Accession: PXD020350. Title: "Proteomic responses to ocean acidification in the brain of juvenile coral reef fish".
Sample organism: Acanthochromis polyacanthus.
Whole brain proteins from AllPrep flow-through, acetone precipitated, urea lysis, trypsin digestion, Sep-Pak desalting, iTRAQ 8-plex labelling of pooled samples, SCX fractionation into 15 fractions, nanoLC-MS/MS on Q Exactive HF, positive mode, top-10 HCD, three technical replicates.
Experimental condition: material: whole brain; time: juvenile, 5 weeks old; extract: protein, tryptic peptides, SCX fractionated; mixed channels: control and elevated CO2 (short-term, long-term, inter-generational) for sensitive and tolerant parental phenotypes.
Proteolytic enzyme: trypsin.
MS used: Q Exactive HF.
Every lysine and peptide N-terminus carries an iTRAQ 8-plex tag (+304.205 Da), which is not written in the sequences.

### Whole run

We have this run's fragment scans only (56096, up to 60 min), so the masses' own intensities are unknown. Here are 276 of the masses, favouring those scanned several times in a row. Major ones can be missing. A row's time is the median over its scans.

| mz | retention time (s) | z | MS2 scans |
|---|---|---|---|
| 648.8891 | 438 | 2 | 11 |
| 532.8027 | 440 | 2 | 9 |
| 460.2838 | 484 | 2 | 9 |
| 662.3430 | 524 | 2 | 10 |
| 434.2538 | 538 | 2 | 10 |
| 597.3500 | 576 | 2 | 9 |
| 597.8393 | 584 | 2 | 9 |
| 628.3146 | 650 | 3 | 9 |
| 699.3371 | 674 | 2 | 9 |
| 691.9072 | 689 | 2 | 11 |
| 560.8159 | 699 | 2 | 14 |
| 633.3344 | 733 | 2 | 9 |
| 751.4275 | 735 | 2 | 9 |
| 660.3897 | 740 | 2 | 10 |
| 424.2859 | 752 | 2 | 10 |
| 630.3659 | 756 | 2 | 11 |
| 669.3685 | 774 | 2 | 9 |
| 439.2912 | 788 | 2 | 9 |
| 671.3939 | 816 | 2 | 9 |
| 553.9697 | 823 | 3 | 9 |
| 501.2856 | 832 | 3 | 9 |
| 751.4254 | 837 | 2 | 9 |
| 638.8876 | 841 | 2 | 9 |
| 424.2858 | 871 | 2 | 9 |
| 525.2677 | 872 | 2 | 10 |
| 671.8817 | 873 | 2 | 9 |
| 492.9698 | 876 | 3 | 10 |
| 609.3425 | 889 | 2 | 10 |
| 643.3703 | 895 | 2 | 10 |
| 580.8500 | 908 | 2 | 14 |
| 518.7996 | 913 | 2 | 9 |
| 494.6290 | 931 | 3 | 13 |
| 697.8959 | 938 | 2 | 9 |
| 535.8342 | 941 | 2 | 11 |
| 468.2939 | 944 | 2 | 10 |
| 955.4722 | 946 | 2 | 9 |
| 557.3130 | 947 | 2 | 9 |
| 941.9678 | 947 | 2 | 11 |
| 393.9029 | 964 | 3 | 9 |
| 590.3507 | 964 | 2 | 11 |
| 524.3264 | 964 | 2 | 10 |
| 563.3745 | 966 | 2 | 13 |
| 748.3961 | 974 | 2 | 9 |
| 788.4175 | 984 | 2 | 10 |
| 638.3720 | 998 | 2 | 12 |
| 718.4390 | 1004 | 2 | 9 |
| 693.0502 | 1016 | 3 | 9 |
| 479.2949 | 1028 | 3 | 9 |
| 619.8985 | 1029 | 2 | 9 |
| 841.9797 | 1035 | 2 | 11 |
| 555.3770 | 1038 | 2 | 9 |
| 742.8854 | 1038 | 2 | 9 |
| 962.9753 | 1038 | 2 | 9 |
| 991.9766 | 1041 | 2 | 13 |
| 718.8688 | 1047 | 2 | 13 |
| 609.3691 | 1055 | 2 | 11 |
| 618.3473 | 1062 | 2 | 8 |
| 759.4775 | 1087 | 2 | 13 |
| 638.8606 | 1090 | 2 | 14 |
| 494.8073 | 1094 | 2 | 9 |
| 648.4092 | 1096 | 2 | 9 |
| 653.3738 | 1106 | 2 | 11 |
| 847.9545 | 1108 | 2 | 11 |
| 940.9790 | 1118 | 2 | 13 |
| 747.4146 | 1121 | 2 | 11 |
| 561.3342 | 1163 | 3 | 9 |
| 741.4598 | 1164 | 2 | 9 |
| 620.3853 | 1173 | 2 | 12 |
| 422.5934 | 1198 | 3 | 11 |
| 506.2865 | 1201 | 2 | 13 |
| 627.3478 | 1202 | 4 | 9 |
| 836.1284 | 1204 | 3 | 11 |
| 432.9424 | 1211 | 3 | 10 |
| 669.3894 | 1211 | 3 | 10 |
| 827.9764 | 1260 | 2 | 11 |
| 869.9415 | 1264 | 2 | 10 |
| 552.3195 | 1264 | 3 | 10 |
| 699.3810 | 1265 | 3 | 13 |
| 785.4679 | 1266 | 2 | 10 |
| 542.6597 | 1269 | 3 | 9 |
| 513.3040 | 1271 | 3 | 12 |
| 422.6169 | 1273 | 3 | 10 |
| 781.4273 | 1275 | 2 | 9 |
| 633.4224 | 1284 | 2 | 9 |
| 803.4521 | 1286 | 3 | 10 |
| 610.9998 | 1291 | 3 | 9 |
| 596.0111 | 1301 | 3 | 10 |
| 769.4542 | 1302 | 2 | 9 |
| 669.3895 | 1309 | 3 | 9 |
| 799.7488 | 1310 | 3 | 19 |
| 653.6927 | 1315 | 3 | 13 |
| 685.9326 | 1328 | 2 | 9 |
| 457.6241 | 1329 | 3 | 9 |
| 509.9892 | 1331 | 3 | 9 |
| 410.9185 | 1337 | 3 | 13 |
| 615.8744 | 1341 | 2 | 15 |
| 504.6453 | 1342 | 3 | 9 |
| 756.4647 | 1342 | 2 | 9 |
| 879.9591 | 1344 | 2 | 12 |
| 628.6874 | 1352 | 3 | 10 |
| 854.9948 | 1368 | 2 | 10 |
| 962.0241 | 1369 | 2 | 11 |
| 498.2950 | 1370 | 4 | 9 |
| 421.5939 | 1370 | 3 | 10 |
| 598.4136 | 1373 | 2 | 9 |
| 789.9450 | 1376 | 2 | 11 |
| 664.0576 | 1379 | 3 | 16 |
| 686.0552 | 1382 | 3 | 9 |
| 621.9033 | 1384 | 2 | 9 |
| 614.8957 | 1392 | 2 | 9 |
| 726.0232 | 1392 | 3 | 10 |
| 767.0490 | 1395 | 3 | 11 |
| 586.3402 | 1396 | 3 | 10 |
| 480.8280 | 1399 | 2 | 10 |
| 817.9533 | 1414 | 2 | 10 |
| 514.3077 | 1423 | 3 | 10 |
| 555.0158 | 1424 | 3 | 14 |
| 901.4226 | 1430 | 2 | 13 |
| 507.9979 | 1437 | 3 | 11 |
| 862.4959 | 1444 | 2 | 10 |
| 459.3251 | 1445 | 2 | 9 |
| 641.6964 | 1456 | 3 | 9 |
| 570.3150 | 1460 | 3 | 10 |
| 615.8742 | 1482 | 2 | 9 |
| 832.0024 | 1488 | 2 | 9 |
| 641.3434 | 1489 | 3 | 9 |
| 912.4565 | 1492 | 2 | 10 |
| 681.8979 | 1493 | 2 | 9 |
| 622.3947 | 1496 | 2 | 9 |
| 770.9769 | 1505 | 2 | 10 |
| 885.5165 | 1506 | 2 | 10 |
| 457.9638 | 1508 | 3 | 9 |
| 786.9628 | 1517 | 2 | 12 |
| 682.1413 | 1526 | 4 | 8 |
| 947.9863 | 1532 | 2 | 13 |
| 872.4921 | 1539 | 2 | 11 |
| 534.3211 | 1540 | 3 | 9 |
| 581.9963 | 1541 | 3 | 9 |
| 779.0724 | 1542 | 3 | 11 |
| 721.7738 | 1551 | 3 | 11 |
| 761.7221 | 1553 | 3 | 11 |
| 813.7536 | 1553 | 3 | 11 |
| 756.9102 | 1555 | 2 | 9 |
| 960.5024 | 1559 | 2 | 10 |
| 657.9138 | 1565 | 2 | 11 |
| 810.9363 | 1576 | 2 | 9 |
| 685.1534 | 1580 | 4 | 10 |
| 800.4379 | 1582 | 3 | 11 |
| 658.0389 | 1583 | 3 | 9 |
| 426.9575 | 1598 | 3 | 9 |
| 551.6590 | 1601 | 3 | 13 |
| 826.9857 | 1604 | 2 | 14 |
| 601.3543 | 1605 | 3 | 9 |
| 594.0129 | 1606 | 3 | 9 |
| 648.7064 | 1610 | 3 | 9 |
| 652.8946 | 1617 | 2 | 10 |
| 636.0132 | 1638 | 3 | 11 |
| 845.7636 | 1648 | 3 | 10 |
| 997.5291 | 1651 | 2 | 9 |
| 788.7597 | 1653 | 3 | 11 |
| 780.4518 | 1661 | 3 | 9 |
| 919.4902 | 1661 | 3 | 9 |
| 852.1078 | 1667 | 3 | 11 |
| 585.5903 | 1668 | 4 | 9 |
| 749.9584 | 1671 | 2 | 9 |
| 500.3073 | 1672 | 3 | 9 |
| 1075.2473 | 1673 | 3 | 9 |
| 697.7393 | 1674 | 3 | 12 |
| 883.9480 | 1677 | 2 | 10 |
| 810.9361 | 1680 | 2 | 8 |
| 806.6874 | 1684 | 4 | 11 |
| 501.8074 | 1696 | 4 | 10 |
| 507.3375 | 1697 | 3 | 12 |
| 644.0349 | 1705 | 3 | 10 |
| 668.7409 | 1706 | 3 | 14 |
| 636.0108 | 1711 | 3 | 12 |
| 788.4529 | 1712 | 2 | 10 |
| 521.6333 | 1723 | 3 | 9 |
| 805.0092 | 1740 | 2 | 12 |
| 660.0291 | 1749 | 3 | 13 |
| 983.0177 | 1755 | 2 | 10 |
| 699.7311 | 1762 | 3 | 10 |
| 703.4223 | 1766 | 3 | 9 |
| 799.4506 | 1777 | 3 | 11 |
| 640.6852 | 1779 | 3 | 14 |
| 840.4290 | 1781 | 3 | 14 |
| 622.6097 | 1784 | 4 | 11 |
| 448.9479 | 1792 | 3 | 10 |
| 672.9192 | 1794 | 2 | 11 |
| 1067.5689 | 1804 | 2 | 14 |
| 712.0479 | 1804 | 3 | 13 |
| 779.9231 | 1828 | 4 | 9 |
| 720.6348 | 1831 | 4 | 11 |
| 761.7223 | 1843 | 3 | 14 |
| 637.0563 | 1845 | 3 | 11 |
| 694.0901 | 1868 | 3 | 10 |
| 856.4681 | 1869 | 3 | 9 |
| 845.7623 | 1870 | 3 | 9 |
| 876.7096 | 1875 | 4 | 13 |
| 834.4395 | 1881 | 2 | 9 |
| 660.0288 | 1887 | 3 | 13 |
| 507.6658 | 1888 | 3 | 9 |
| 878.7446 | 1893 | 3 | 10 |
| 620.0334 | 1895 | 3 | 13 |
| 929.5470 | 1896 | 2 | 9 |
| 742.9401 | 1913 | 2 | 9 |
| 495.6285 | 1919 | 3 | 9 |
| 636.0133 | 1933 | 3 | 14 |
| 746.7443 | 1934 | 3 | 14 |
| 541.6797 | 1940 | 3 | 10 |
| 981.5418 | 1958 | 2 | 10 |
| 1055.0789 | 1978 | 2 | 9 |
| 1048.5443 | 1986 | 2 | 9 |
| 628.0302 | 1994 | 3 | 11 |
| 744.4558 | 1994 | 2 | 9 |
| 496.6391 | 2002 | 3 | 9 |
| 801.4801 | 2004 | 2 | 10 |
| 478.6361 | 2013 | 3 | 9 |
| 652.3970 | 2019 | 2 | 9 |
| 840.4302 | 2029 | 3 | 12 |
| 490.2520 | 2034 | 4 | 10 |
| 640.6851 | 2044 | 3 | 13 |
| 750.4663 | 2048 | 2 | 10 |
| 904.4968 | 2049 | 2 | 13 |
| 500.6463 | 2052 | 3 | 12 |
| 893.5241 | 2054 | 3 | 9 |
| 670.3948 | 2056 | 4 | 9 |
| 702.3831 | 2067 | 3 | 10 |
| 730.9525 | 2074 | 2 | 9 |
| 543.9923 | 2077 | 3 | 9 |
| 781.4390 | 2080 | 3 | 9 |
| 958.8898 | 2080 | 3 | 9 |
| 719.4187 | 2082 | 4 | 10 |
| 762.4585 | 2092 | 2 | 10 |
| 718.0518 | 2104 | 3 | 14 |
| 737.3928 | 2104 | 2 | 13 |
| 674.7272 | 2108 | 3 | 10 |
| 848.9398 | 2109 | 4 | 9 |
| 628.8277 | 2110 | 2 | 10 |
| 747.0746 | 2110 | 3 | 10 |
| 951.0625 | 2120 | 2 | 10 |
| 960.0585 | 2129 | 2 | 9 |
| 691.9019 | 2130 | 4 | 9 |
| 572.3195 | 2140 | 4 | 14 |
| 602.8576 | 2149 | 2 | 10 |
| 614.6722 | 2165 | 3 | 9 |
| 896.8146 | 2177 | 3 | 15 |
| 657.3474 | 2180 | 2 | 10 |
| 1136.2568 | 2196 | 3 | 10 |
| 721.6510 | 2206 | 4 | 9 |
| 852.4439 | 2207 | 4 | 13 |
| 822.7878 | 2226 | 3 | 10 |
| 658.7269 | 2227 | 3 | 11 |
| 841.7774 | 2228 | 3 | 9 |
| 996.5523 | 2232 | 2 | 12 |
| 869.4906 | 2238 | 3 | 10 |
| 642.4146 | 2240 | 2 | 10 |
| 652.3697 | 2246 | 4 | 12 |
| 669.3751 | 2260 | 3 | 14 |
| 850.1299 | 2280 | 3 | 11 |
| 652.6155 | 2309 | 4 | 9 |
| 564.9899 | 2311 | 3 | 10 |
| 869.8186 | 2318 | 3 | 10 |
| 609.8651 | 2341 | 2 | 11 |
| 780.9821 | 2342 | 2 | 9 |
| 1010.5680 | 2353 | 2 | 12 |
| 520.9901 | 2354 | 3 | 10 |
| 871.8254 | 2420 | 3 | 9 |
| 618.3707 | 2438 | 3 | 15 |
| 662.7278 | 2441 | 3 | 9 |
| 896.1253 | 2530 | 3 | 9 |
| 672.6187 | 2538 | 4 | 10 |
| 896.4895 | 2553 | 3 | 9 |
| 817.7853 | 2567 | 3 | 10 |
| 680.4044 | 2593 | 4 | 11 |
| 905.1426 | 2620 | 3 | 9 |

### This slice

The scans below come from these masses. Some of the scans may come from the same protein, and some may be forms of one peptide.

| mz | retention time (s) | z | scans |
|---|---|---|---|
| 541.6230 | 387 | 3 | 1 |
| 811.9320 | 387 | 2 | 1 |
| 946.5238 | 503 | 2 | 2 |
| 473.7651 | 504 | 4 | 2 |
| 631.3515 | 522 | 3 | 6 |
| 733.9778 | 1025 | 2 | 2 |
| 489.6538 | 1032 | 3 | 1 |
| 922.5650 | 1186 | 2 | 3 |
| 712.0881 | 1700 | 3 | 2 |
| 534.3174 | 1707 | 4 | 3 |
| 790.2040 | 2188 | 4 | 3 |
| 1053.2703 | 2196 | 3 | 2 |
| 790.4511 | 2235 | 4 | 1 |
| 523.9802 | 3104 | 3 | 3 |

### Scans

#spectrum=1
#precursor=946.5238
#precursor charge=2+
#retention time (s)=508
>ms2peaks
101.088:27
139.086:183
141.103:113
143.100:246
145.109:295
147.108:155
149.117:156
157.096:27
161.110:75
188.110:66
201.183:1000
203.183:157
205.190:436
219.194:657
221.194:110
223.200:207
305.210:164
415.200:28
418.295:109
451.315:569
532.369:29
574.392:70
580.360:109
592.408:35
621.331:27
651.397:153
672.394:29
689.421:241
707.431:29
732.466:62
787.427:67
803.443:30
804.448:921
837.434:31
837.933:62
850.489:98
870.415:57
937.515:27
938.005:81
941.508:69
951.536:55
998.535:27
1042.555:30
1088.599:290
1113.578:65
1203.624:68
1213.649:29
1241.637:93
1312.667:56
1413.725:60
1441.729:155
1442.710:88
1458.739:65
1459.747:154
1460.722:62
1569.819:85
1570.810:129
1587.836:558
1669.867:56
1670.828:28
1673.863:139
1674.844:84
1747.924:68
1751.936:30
Peak identities:
- y1 +K, 451.32
- y2 +E, 580.36
- y3 +A, 651.40
- y5 +AQ, 850.49
- y6 +T, 951.54
- y7 +H, 1088.60
- y8 +D, 1203.62
- b1 +L, 418.30
- b2 +R, 574.39
- b3 +D, 689.42
- b4 +D, 804.45
- b5 +H, 941.51
- b6 +T, 1042.56
- b7 +A, 1113.58
- b8 +Q, 1241.64
- b8++, 621.33
- b10 +AE, 1441.73
- b3-NH3, 672.39
- b4-NH3, 787.43
- a8, 1213.65
- a10, 1413.73
- parent-H2O++, 937.52
- parent-NH3++, 938.01
- tag ion, 305.21
Match: LRDDHTAQAEK [very high]

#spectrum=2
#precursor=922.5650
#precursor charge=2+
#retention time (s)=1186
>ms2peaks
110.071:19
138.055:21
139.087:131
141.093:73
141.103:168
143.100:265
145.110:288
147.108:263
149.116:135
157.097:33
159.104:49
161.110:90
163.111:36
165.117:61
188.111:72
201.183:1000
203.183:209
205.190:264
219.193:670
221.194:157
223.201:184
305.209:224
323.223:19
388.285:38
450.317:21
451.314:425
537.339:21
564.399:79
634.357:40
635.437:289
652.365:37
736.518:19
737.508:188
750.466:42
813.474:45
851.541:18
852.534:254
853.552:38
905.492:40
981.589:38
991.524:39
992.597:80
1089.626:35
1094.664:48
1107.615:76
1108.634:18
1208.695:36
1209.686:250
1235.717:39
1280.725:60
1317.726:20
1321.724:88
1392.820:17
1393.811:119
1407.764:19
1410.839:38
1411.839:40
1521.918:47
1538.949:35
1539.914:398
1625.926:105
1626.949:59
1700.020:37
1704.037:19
Peak identities:
- y1 +K, 451.31
- y2 +L, 564.40
- y3 +A, 635.44
- y4 +D, 750.47
- y6 +EL, 992.60
- y7 +D, 1107.62
- b1 +K, 737.51
- b2 +D, 852.53
- b3 +E, 981.59
- b4 +L, 1094.66
- b5 +D, 1209.69
- b6 +A, 1280.73
- b7 +L, 1393.81
- tag ion, 305.21
Match: KDELDALK [very high]

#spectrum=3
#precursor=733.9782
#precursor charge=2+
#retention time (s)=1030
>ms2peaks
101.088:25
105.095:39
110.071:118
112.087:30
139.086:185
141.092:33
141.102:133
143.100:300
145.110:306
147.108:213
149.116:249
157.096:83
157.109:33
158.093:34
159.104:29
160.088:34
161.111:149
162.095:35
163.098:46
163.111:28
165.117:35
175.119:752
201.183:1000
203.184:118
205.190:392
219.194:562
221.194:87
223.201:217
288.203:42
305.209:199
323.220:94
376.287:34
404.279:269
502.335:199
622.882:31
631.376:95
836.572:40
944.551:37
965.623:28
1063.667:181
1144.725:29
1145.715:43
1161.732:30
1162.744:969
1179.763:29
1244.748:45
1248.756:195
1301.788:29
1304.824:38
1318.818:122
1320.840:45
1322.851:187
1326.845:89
Peak identities:
- y1 +R, 175.12
- y2 +L, 288.20
- y4 +TL, 502.34
- y5 +E, 631.38
- y6 +K, 1063.67
- b1 +V, 404.28
- b2 +K, 836.57
- b3 +E, 965.62
- b5 +TL, 1179.76
- y1-H2O, 157.11
- y1-NH3, 158.09
- b5-H2O, 1161.73
- b5-NH3, 1162.74
- a1, 376.29
- imm R-NH3, 112.09
Match: VKETLLR [very high]

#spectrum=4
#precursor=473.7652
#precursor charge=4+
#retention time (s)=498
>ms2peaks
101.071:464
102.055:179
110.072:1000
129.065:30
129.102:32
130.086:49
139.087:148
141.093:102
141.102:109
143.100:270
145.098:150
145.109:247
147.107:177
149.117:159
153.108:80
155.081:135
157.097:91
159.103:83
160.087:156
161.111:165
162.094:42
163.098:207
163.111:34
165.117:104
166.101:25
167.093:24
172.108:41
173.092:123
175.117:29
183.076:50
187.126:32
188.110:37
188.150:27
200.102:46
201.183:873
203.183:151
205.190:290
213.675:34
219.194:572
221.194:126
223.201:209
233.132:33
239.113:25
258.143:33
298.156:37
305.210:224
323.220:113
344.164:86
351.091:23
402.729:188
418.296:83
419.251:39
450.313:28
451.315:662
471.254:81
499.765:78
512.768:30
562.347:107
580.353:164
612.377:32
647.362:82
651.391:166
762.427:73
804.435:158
The same neutral mass as scan 1, at another charge and at about the same time. The peaks in common include that scan's b1, b4, y1, y2 and y3.
Peak identities:
- y1 +K, 451.32
- y2 +E, 580.35
- y3 +A, 651.39
- b1 +L, 418.30
- b4 +RDD, 804.44
- b4++, 402.73
- b5++ +H, 471.25
- y2-H2O, 562.35
- y4-NH3, 762.43
- b6-H2O++, 512.77
- imm Q, 101.07
- imm E, 102.06
- imm H, 110.07
- tag ion, 305.21
Match: LRDDHTAQAEK [very high]

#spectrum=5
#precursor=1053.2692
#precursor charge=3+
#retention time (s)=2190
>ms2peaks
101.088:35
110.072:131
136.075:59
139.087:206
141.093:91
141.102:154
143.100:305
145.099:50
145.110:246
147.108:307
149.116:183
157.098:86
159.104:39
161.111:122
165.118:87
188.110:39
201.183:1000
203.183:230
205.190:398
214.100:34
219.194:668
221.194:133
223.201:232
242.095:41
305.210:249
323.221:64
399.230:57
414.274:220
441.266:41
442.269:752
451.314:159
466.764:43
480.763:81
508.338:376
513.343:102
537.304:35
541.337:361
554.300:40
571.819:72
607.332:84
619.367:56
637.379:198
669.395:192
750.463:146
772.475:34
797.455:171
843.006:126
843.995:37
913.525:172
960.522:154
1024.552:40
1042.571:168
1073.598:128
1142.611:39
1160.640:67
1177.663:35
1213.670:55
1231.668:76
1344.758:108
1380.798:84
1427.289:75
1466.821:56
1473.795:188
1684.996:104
Peak identities:
- y1 +K, 451.31
- y2 +G, 508.34
- y3 +E, 637.38
- y4 +L, 750.46
- y5 +Y, 913.53
- y6 +E, 1042.57
- y9 +PLK, 1685.00
- y9++, 843.01
- b1 +H, 442.27
- b2 +V, 541.34
- b3 +Q, 669.40
- b4 +Q, 797.46
- b4++, 399.23
- b5 +Y, 960.52
- b5++, 480.76
- b6 +L, 1073.60
- b6++, 537.30
- b7 +S, 1160.64
- b8 +A, 1231.67
- b9 +L, 1344.76
- b10 +E, 1473.80
- y3-H2O, 619.37
- y6-H2O, 1024.55
- b7-H2O, 1142.61
- b7-H2O++, 571.82
- b8-H2O, 1213.67
- b8-H2O++, 607.33
- a1, 414.27
- a2, 513.34
- imm H, 110.07
- imm Y, 136.08
- tag ion, 305.21
Match: HVQQYLSALEPLKEYLEGK [very high]

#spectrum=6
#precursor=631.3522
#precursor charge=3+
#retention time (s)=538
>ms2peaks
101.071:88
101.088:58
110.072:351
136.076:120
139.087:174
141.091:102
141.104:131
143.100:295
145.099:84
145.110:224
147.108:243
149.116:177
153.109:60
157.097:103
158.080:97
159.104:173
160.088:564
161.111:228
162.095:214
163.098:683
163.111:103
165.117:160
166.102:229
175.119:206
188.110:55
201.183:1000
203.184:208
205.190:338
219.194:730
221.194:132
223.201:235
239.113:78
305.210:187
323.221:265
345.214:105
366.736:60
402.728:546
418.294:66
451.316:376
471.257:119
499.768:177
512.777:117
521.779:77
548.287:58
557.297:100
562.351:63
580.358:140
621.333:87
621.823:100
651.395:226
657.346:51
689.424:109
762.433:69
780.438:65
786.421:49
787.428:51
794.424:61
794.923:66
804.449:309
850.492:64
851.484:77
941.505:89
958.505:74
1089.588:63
Same neutral mass as scan 1, in a different charge state. Shared peaks include scan 1's b3, b4, b5, b8++, y1, y2, y3 and y5.
Peak identities:
- y1 +K, 451.32
- y2 +E, 580.36
- y3 +A, 651.40
- y5 +AQ, 850.49
- b1 +L, 418.29
- b3 +RD, 689.42
- b3++, 345.21
- b4 +D, 804.45
- b4++, 402.73
- b5 +H, 941.51
- b5++, 471.26
- b6++ +T, 521.78
- b7++ +A, 557.30
- b8++ +Q, 621.33
- y2-H2O, 562.35
- y4-NH3, 762.43
- b4-NH3, 787.43
- b6-H2O++, 512.78
- imm Q, 101.07
- imm H, 110.07
- tag ion, 305.21
Match: LRDDHTAQAEK [very high]

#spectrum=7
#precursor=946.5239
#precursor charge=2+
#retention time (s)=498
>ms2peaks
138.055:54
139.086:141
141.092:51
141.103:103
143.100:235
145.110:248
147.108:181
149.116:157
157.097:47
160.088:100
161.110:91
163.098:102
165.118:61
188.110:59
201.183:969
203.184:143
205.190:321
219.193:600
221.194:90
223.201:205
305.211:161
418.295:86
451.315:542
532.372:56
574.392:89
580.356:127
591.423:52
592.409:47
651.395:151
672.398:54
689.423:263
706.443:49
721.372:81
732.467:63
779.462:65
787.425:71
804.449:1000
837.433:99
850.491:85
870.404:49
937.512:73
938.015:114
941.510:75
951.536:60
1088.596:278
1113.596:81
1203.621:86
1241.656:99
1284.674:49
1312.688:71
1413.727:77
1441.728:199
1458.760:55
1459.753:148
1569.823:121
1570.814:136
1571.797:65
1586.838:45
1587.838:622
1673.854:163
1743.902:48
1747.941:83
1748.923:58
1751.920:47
The same precursor as scan 1 and at about the same time. Shared peaks include that scan's b10, y1, y2, y3, y5, y6, y7 and y8.
Peak identities:
- y1 +K, 451.32
- y2 +E, 580.36
- y3 +A, 651.40
- y4 +Q, 779.46
- y5 +A, 850.49
- y6 +T, 951.54
- y7 +H, 1088.60
- y8 +D, 1203.62
- b1 +L, 418.30
- b2 +R, 574.39
- b3 +D, 689.42
- b4 +D, 804.45
- b5 +H, 941.51
- b7 +TA, 1113.60
- b8 +Q, 1241.66
- b9 +A, 1312.69
- b10 +E, 1441.73
- b10++, 721.37
- b3-NH3, 672.40
- b4-NH3, 787.43
- a10, 1413.73
- parent-H2O++, 937.51
- parent-NH3++, 938.02
- tag ion, 305.21
Match: LRDDHTAQAEK [very high]

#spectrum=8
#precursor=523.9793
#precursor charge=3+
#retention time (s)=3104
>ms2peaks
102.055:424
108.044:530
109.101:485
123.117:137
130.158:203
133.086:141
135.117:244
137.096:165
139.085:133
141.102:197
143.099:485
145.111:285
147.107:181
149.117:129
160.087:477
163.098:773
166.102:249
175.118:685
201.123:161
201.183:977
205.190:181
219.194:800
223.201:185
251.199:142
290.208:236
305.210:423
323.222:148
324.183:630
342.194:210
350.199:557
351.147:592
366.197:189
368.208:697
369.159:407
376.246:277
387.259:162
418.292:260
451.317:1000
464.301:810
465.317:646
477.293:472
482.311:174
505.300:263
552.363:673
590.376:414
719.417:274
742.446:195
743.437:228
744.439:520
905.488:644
Peak identities:
- y1 +K, 451.32
- y2 +T, 552.36
- b1 +A, 376.25
- b2 +T, 477.29
- b3 +I, 590.38
- b4 +E, 719.42
- b6 +AD, 905.49
- imm E, 102.06
- tag ion, 305.21
Match: ATIEADITK [very high]

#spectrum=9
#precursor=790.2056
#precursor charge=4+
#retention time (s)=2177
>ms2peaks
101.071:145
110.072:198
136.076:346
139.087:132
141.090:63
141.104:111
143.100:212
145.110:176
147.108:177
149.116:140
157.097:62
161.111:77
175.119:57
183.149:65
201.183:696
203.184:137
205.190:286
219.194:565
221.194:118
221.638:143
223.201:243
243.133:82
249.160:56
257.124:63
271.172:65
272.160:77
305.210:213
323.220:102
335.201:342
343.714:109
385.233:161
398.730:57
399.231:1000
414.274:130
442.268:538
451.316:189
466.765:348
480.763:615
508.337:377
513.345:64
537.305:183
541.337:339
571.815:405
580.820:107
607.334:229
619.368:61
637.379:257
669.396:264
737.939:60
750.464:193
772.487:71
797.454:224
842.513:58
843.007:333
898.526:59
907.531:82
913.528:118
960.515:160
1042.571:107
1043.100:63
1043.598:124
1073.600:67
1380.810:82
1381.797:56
The same neutral mass as scan 5, at another charge and at about the same time. The peaks in common include scan 5's b6++, y1, y2, y3, y4, y5, y6 and y9++.
Peak identities:
- y1 +K, 451.32
- y2 +G, 508.34
- y3 +E, 637.38
- y4 +L, 750.46
- y5 +Y, 913.53
- y6 +E, 1042.57
- y7++ +K, 737.94
- y9++ +PL, 843.01
- y10++ +E, 907.53
- y13++ +SAL, 1043.10
- b1 +H, 442.27
- b1++, 221.64
- b2 +V, 541.34
- b2++, 271.17
- b3 +Q, 669.40
- b3++, 335.20
- b4 +Q, 797.45
- b4++, 399.23
- b5 +Y, 960.52
- b5++, 480.76
- b6 +L, 1073.60
- b6++, 537.31
- b7++ +S, 580.82
- y3-H2O, 619.37
- y10-H2O++, 898.53
- b7-H2O++, 571.82
- b8-H2O++, 607.33
- a1, 414.27
- a2, 513.35
- int. LE, 243.13
- int. QQ, 257.12
- int. LSA, 272.16
- int. EPLK, 772.49
- imm Q, 101.07
- imm H, 110.07
- imm Y, 136.08
- tag ion, 305.21
- y13++ isotope, 1043.60
Match: HVQQYLSALEPLKEYLEGK [very high]

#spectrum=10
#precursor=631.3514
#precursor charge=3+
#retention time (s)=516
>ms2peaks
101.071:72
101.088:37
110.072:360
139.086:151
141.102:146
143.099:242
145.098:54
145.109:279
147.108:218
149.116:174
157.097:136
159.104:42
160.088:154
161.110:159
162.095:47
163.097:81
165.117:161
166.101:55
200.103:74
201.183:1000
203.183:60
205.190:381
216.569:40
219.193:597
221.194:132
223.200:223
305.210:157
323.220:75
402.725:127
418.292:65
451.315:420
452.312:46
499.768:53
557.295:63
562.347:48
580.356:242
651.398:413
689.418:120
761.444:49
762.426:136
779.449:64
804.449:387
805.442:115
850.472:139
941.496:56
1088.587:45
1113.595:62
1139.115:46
Same neutral mass as scan 4, at another charge and at about the same time. Recurring here: scan 4's b1, b4, b4++, y1, y2 and y3.
Peak identities:
- y1 +K, 451.32
- y2 +E, 580.36
- y3 +A, 651.40
- y4 +Q, 779.45
- y5 +A, 850.47
- y7 +HT, 1088.59
- b1 +L, 418.29
- b3 +RD, 689.42
- b4 +D, 804.45
- b4++, 402.73
- b5 +H, 941.50
- b7 +TA, 1113.60
- b7++, 557.30
- y2-H2O, 562.35
- y4-H2O, 761.44
- y4-NH3, 762.43
- imm Q, 101.07
- imm H, 110.07
- tag ion, 305.21
Match: LRDDHTAQAEK [very high]

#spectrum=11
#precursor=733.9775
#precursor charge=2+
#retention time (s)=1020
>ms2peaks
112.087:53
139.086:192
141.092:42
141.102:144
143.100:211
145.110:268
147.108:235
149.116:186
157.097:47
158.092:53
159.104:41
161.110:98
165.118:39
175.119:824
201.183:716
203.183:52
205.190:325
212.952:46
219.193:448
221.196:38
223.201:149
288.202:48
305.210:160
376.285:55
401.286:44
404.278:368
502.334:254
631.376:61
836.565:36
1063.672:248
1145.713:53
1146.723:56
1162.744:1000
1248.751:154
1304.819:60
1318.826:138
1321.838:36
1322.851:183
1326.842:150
The same precursor as scan 3 and at about the same time. Shared peaks include that scan's b1, y1, y2, y4, y5 and y6.
Peak identities:
- y1 +R, 175.12
- y2 +L, 288.20
- y3 +L, 401.29
- y4 +T, 502.33
- y5 +E, 631.38
- y6 +K, 1063.67
- b1 +V, 404.28
- y1-NH3, 158.09
- a1, 376.29
- imm R-NH3, 112.09
- tag ion, 305.21
Match: VKETLLR [very high]

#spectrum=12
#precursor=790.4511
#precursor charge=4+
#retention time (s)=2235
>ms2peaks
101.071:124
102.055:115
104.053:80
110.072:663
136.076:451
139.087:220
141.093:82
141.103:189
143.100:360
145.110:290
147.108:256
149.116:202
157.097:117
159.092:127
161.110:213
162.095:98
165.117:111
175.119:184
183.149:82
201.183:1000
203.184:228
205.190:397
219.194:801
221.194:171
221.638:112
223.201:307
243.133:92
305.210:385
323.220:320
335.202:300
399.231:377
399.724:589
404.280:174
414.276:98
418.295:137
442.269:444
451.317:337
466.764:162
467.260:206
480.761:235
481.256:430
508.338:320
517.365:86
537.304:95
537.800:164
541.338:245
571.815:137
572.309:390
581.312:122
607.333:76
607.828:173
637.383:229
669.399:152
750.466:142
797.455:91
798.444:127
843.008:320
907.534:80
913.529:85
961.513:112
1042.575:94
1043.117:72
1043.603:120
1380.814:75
Against scan 9, the neutral mass is about 0.98 Da heavier. The peaks in common include scan 9's y2, y3, y4, y5, y6, y9++, y10++ and y13++. Shifted by that mass, divided by the ion's charge: scan 9's b4 to 798.44, b4++ to 399.72, b5 to 961.51, b5++ to 481.26, b6++ to 537.80.
Peak identities:
- y1 +K, 451.32
- y2 +G, 508.34
- y3 +E, 637.38
- y4 +L, 750.47
- y5 +Y, 913.53
- y6 +E, 1042.58
- y9++ +PLK, 843.01
- y10++ +E, 907.53
- y13++ +SAL, 1043.12
- b1 +H, 442.27
- b1++, 221.64
- b2 +V, 541.34
- b3 +Q, 669.40
- b3++, 335.20
- b4 +Q[Deamidated], 798.44
- b4++, 399.72
- b5 +Y, 961.51
- b5++, 481.26
- b6++ +L, 537.80
- b7++ +S, 581.31
- b7-H2O++, 572.31
- b8-H2O++, 607.83
- a1, 414.28
- int. LE, 243.13
- imm Q, 101.07
- imm E, 102.06
- imm H, 110.07
- imm Y, 136.08
- tag ion, 305.21
Match: HVQQ[Deamidated]YLSALEPLKEYLEGK [high]

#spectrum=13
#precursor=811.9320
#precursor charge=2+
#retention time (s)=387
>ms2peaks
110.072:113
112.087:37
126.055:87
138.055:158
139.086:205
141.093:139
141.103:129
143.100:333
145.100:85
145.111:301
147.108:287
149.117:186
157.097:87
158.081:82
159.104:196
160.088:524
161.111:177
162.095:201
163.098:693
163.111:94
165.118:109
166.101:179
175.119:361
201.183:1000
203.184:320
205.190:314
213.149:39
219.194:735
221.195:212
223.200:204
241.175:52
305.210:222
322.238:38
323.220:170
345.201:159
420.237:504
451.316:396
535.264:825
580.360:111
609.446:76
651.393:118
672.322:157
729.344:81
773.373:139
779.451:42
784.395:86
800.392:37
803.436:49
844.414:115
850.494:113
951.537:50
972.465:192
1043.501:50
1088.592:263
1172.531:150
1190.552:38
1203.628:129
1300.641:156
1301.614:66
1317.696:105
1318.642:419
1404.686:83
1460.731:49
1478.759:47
Compared with scan 4, the neutral mass is about 269.18 Da lighter. Shared peaks include scan 4's y1, y2 and y3. Moved by the same mass: that scan's b4 to 535.26 (b2 here).
Peak identities:
- y1 +K, 451.32
- y2 +E, 580.36
- y3 +A, 651.39
- y4 +Q, 779.45
- y5 +A, 850.49
- y6 +T, 951.54
- y7 +H, 1088.59
- y8 +D, 1203.63
- b1 +D, 420.24
- b2 +D, 535.26
- b3 +H, 672.32
- b4 +T, 773.37
- b5 +A, 844.41
- b6 +Q, 972.47
- b7 +A, 1043.50
- b8 +E, 1172.53
- imm H, 110.07
- tag ion, 305.21
Match: DDHTAQAEK [very high]

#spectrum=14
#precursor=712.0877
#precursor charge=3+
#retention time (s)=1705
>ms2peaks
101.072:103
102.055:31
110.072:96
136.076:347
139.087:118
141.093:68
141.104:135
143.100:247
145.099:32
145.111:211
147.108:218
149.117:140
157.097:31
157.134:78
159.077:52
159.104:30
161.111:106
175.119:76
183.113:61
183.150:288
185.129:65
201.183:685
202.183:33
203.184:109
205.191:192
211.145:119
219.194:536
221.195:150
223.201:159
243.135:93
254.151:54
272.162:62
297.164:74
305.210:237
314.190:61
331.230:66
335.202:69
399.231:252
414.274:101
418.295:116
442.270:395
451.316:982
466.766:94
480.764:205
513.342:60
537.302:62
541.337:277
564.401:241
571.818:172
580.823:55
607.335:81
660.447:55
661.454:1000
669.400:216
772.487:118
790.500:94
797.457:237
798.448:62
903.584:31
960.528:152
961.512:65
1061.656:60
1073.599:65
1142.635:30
Against scan 5, the neutral mass is about 1023.54 Da lighter. The peaks in common include scan 5's b3, b4, b4++, b5, b5++, b6, b6++ and y1. Shifted by that mass, divided by the ion's charge: scan 5's y9 to 661.45 (y3 here), y9++ to 331.23 (y3++ here).
Peak identities:
- y1 +K, 451.32
- y2 +L, 564.40
- y3 +P, 661.45
- y3++, 331.23
- y4 +E, 790.50
- y5 +L, 903.58
- y7 +SA, 1061.66
- b1 +H, 442.27
- b2 +V, 541.34
- b3 +Q, 669.40
- b3++, 335.20
- b4 +Q, 797.46
- b4++, 399.23
- b5 +Y, 960.53
- b5++, 480.76
- b6 +L, 1073.60
- b6++, 537.30
- b7++ +S, 580.82
- y4-H2O, 772.49
- b7-H2O, 1142.64
- b7-H2O++, 571.82
- b8-H2O++, 607.34
- a1, 414.27
- a2, 513.34
- int. AL-CO, 157.13
- int. SA, 159.08
- int. PL-CO, 183.15
- int. AL, 185.13
- int. PL, 211.15
- int. LE, 243.14
- int. LSA-H2O, 254.15
- int. LSA, 272.16
- imm Q, 101.07
- imm E, 102.06
- imm H, 110.07
- imm Y, 136.08
- tag ion, 305.21
Match: HVQQYLSALEPLK [very high]

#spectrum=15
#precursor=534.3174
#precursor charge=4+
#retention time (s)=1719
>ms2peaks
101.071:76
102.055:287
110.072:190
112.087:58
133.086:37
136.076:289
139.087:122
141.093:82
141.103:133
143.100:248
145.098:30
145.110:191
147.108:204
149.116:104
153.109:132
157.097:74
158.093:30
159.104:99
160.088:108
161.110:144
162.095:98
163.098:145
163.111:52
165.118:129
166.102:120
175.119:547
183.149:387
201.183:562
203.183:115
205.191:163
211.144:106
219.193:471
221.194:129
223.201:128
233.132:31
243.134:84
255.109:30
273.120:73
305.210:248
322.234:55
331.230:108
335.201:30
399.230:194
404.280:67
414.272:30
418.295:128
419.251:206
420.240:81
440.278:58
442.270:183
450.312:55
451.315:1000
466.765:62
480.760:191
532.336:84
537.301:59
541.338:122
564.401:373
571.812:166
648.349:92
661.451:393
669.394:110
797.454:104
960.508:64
The same neutral mass as scan 14, at another charge and at about the same time. Recurring here: scan 14's b4++, b5, b5++, b6++, y1, y2, y3 and y3++.
Peak identities:
- y1 +K, 451.32
- y2 +L, 564.40
- y3 +P, 661.45
- y3++, 331.23
- b1 +H, 442.27
- b2 +V, 541.34
- b3 +Q, 669.39
- b3++, 335.20
- b4 +Q, 797.45
- b4++, 399.23
- b5 +Y, 960.51
- b5++, 480.76
- b6++ +L, 537.30
- b7-H2O++, 571.81
- a1, 414.27
- imm Q, 101.07
- imm E, 102.06
- imm H, 110.07
- imm Y, 136.08
- tag ion, 305.21
Match: HVQQYLSALEPLK [very high]

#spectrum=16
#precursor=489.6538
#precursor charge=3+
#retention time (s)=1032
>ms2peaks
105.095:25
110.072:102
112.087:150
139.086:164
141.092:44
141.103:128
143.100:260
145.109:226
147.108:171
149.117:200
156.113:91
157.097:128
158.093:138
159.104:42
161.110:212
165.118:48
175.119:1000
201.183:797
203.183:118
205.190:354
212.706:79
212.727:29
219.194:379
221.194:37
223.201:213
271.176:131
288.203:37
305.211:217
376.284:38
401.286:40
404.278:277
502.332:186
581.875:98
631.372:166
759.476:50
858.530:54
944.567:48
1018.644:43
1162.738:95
Same neutral mass as scan 11, at another charge and at about the same time. Recurring here: that scan's b1, y1, y2, y3, y4 and y5.
Peak identities:
- y1 +R, 175.12
- y2 +L, 288.20
- y3 +L, 401.29
- y4 +T, 502.33
- y5 +E, 631.37
- b1 +V, 404.28
- y1-NH3, 158.09
- y2-NH3, 271.18
- b5-NH3, 1162.74
- b5-NH3++, 581.88
- a1, 376.28
- imm R-NH3, 112.09
- tag ion, 305.21
Match: VKETLLR [very high]

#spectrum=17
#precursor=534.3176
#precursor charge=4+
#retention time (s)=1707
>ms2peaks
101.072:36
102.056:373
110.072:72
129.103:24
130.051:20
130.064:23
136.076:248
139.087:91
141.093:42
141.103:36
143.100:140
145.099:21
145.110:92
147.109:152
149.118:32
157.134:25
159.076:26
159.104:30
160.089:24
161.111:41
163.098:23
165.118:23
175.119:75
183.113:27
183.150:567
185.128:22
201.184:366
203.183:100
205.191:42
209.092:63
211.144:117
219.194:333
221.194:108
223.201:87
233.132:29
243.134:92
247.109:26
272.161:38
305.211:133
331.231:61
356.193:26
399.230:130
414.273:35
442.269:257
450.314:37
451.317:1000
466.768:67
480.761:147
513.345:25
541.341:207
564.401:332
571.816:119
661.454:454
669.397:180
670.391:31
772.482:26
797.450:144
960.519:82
Same neutral mass as scan 14, in a different charge state and at about the same time. Shared peaks include scan 14's b4, b4++, b5, b5++, y1, y2, y3 and y3++.
Peak identities:
- y1 +K, 451.32
- y2 +L, 564.40
- y3 +P, 661.45
- y3++, 331.23
- b1 +H, 442.27
- b2 +V, 541.34
- b3 +Q, 669.40
- b4 +Q, 797.45
- b4++, 399.23
- b5 +Y, 960.52
- b5++, 480.76
- y4-H2O, 772.48
- b7-H2O++, 571.82
- a1, 414.27
- a2, 513.35
- int. AL-CO, 157.13
- int. SA, 159.08
- int. PL-CO, 183.15
- int. AL, 185.13
- int. PL, 211.14
- int. LE, 243.13
- int. LSA, 272.16
- int. VQQ, 356.19
- imm Q, 101.07
- imm E, 102.06
- imm H, 110.07
- imm Y, 136.08
- tag ion, 305.21
Match: HVQQYLSALEPLK [very high]

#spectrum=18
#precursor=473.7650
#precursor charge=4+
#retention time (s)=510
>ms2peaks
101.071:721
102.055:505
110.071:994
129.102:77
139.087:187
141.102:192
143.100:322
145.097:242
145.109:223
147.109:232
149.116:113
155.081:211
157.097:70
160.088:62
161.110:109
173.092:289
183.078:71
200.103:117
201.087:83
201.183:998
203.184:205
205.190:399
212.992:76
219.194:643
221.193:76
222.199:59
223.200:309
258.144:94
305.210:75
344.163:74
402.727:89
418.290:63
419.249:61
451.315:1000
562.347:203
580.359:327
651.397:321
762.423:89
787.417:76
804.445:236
Same precursor as scan 4 and at about the same time. The peaks in common include scan 4's b1, b4, b4++, y1, y2 and y3.
Peak identities:
- y1 +K, 451.32
- y2 +E, 580.36
- y3 +A, 651.40
- b1 +L, 418.29
- b4 +RDD, 804.45
- b4++, 402.73
- y2-H2O, 562.35
- y4-NH3, 762.42
- b4-NH3, 787.42
- imm Q, 101.07
- imm E, 102.06
- imm H, 110.07
- tag ion, 305.21
Match: LRDDHTAQAEK [very high]

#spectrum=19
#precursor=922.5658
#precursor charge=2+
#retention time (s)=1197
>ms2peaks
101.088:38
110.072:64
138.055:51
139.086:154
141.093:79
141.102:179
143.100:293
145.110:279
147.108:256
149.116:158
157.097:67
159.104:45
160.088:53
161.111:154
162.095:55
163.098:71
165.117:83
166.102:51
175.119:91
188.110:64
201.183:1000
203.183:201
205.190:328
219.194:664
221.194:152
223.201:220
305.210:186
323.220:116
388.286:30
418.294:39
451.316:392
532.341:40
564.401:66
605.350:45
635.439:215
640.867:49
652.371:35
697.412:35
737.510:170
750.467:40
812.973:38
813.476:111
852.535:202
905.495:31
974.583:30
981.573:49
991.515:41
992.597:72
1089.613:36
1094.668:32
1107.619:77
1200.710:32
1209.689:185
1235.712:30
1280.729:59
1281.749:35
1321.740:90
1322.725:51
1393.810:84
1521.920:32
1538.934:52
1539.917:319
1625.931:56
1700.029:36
The same precursor as scan 2 and at about the same time. Recurring here: that scan's b6, b7, y1, y2, y3, y4, y6 and y7.
Peak identities:
- y1 +K, 451.32
- y2 +L, 564.40
- y3 +A, 635.44
- y4 +D, 750.47
- y6 +EL, 992.60
- y7 +D, 1107.62
- b1 +K, 737.51
- b2 +D, 852.54
- b3 +E, 981.57
- b4 +L, 1094.67
- b5 +D, 1209.69
- b5++, 605.35
- b6 +A, 1280.73
- b6++, 640.87
- b7 +L, 1393.81
- b7++, 697.41
- y6-H2O, 974.58
- y7-H2O, 1089.61
- tag ion, 305.21
Match: KDELDALK [very high]

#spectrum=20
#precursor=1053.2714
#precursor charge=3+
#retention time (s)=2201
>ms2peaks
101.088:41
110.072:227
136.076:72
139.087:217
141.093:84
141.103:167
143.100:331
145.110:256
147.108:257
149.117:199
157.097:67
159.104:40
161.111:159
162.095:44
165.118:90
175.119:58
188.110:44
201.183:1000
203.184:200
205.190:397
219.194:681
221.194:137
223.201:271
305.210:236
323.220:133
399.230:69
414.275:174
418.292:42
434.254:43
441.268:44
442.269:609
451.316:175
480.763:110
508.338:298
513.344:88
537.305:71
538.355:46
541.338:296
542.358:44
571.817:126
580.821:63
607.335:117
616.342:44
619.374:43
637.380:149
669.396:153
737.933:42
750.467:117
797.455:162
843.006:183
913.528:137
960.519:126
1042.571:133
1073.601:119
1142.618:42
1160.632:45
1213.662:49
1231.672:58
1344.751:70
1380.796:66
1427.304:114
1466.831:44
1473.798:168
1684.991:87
The same neutral mass as scan 9, in a different charge state and at about the same time. Recurring here: scan 9's y1, y2, y3, y4, y5, y6, y7++ and y9++.
Peak identities:
- y1 +K, 451.32
- y2 +G, 508.34
- y3 +E, 637.38
- y4 +L, 750.47
- y5 +Y, 913.53
- y6 +E, 1042.57
- y7++ +K, 737.93
- y9 +PL, 1684.99
- y9++, 843.01
- b1 +H, 442.27
- b2 +V, 541.34
- b3 +Q, 669.40
- b4 +Q, 797.46
- b4++, 399.23
- b5 +Y, 960.52
- b5++, 480.76
- b6 +L, 1073.60
- b6++, 537.31
- b7 +S, 1160.63
- b7++, 580.82
- b8 +A, 1231.67
- b8++, 616.34
- b9 +L, 1344.75
- b10 +E, 1473.80
- y3-H2O, 619.37
- b7-H2O, 1142.62
- b7-H2O++, 571.82
- b8-H2O, 1213.66
- b8-H2O++, 607.34
- a1, 414.28
- a2, 513.34
- imm H, 110.07
- imm Y, 136.08
- tag ion, 305.21
Match: HVQQYLSALEPLKEYLEGK [very high]

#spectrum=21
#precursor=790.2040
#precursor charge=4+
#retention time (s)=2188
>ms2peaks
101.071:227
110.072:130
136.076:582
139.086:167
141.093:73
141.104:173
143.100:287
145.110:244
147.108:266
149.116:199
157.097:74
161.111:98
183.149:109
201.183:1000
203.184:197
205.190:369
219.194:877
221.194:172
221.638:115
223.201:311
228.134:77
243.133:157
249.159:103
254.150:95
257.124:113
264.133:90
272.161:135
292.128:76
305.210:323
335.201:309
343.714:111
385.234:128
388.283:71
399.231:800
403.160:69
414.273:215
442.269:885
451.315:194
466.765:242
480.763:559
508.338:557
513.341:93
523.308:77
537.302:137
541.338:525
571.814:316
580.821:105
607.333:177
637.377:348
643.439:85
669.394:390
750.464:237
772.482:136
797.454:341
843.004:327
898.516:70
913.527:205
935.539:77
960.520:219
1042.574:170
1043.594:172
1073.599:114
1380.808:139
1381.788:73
The same neutral mass as scan 5, in a different charge state and at about the same time. The peaks in common include scan 5's b6++, y1, y2, y3, y4, y5, y6 and y9++.
Peak identities:
- y1 +K, 451.32
- y2 +G, 508.34
- y3 +E, 637.38
- y4 +L, 750.46
- y5 +Y, 913.53
- y6 +E, 1042.57
- y9++ +PLK, 843.00
- b1 +H, 442.27
- b1++, 221.64
- b2 +V, 541.34
- b3 +Q, 669.39
- b3++, 335.20
- b4 +Q, 797.45
- b4++, 399.23
- b5 +Y, 960.52
- b5++, 480.76
- b6 +L, 1073.60
- b6++, 537.30
- b7++ +S, 580.82
- y10-H2O++, 898.52
- b7-H2O++, 571.81
- b8-H2O++, 607.33
- a1, 414.27
- a2, 513.34
- int. VQ, 228.13
- int. LE, 243.13
- int. LSA-H2O, 254.15
- int. QQ, 257.12
- int. QY-CO, 264.13
- int. LSA, 272.16
- int. QY, 292.13
- int. PLK, 643.44
- int. EPLK, 772.48
- imm Q, 101.07
- imm H, 110.07
- imm Y, 136.08
- tag ion, 305.21
Match: HVQQYLSALEPLKEYLEGK [very high]

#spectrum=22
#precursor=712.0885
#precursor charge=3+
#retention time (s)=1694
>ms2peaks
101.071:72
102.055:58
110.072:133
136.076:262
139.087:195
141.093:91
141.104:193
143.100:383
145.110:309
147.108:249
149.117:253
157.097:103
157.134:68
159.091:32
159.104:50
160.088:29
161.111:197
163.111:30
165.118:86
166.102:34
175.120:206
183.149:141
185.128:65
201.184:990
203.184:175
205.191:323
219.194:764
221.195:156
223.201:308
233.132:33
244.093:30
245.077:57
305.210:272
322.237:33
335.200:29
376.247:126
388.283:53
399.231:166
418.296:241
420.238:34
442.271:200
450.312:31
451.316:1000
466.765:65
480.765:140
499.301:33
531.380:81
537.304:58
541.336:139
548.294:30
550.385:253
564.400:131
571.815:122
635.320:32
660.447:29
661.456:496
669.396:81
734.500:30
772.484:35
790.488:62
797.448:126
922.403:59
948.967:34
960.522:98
Same neutral mass as scan 17, at another charge and at about the same time. The peaks in common include scan 17's b3, b4, b4++, b5, b5++, y1, y2 and y3.
Peak identities:
- y1 +K, 451.32
- y2 +L, 564.40
- y3 +P, 661.46
- y4 +E, 790.49
- b1 +H, 442.27
- b2 +V, 541.34
- b3 +Q, 669.40
- b3++, 335.20
- b4 +Q, 797.45
- b4++, 399.23
- b5 +Y, 960.52
- b5++, 480.77
- b6++ +L, 537.30
- y4-H2O, 772.48
- b7-H2O++, 571.82
- imm Q, 101.07
- imm E, 102.06
- imm H, 110.07
- imm Y, 136.08
- tag ion, 305.21
Match: HVQQYLSALEPLK [very high]

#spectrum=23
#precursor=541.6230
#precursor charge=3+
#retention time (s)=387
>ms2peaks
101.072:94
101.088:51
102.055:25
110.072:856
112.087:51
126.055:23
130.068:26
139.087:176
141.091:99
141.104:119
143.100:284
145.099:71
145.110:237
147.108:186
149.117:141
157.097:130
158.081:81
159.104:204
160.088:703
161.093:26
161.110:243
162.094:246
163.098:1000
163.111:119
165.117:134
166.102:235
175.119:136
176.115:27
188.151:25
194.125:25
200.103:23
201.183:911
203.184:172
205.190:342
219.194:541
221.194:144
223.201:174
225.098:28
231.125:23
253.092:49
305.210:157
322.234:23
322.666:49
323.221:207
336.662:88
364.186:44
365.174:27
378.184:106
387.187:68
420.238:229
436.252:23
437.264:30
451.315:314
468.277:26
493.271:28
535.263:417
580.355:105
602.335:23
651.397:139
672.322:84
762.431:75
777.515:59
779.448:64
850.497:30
Same neutral mass as scan 13, at another charge and at about the same time. Shared peaks include scan 13's b1, b2, b3, y1, y2, y3, y4 and y5.
Peak identities:
- y1 +K, 451.32
- y2 +E, 580.36
- y3 +A, 651.40
- y4 +Q, 779.45
- y5 +A, 850.50
- b1 +D, 420.24
- b2 +D, 535.26
- b3 +H, 672.32
- b3++, 336.66
- b4++ +T, 387.19
- y4-NH3, 762.43
- b4-H2O++, 378.18
- imm Q, 101.07
- imm E, 102.06
- imm H, 110.07
- tag ion, 305.21
Match: DDHTAQAEK [very high]

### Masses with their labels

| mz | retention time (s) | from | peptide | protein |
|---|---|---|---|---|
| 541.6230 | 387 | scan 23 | DDHTAQAEK | Apolipoprotein A-I-1-like (A0A3Q1F658) |
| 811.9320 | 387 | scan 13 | DDHTAQAEK | Apolipoprotein A-I-1-like (A0A3Q1F658) |
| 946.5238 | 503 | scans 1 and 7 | LRDDHTAQAEK | Apolipoprotein A-I-1-like (A0A3Q1F658) |
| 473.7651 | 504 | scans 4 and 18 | LRDDHTAQAEK | Apolipoprotein A-I-1-like (A0A3Q1F658) |
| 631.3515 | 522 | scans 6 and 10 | LRDDHTAQAEK | Apolipoprotein A-I-1-like (A0A3Q1F658) |
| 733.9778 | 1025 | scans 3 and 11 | VKETLLR | Apolipoprotein A-I-1-like (A0A3Q1F658) |
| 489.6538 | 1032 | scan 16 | VKETLLR | Apolipoprotein A-I-1-like (A0A3Q1F658) |
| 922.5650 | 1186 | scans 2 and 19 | KDELDALK | Apolipoprotein A-I-1-like (A0A3Q1F658) |
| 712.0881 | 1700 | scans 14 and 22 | HVQQYLSALEPLK | Apolipoprotein A-I-1-like (A0A3Q1F658) |
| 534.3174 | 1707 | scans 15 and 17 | HVQQYLSALEPLK | Apolipoprotein A-I-1-like (A0A3Q1F658) |
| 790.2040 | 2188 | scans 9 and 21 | HVQQYLSALEPLKEYLEGK | Apolipoprotein A-I-1-like (A0A3Q1F658) |
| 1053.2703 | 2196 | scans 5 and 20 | HVQQYLSALEPLKEYLEGK | Apolipoprotein A-I-1-like (A0A3Q1F658) |
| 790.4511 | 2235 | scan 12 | HVQQ[Deamidated]YLSALEPLKEYLEGK | Apolipoprotein A-I-1-like (A0A3Q1F658) |
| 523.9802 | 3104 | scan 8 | ATIEADITK | Apolipoprotein A-I-1-like (A0A3Q1F658) |

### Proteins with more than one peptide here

- Scans 1, 2, 3, 4, 5, 6, 7, 8, 9, 10, 11, 12, 13, 14, 15, 16, 17, 18, 19, 20, 21, 22 and 23: 7 peptides of Apolipoprotein A-I-1-like (A0A3Q1F658). These scans cover residues 88-141 of its 234 residues.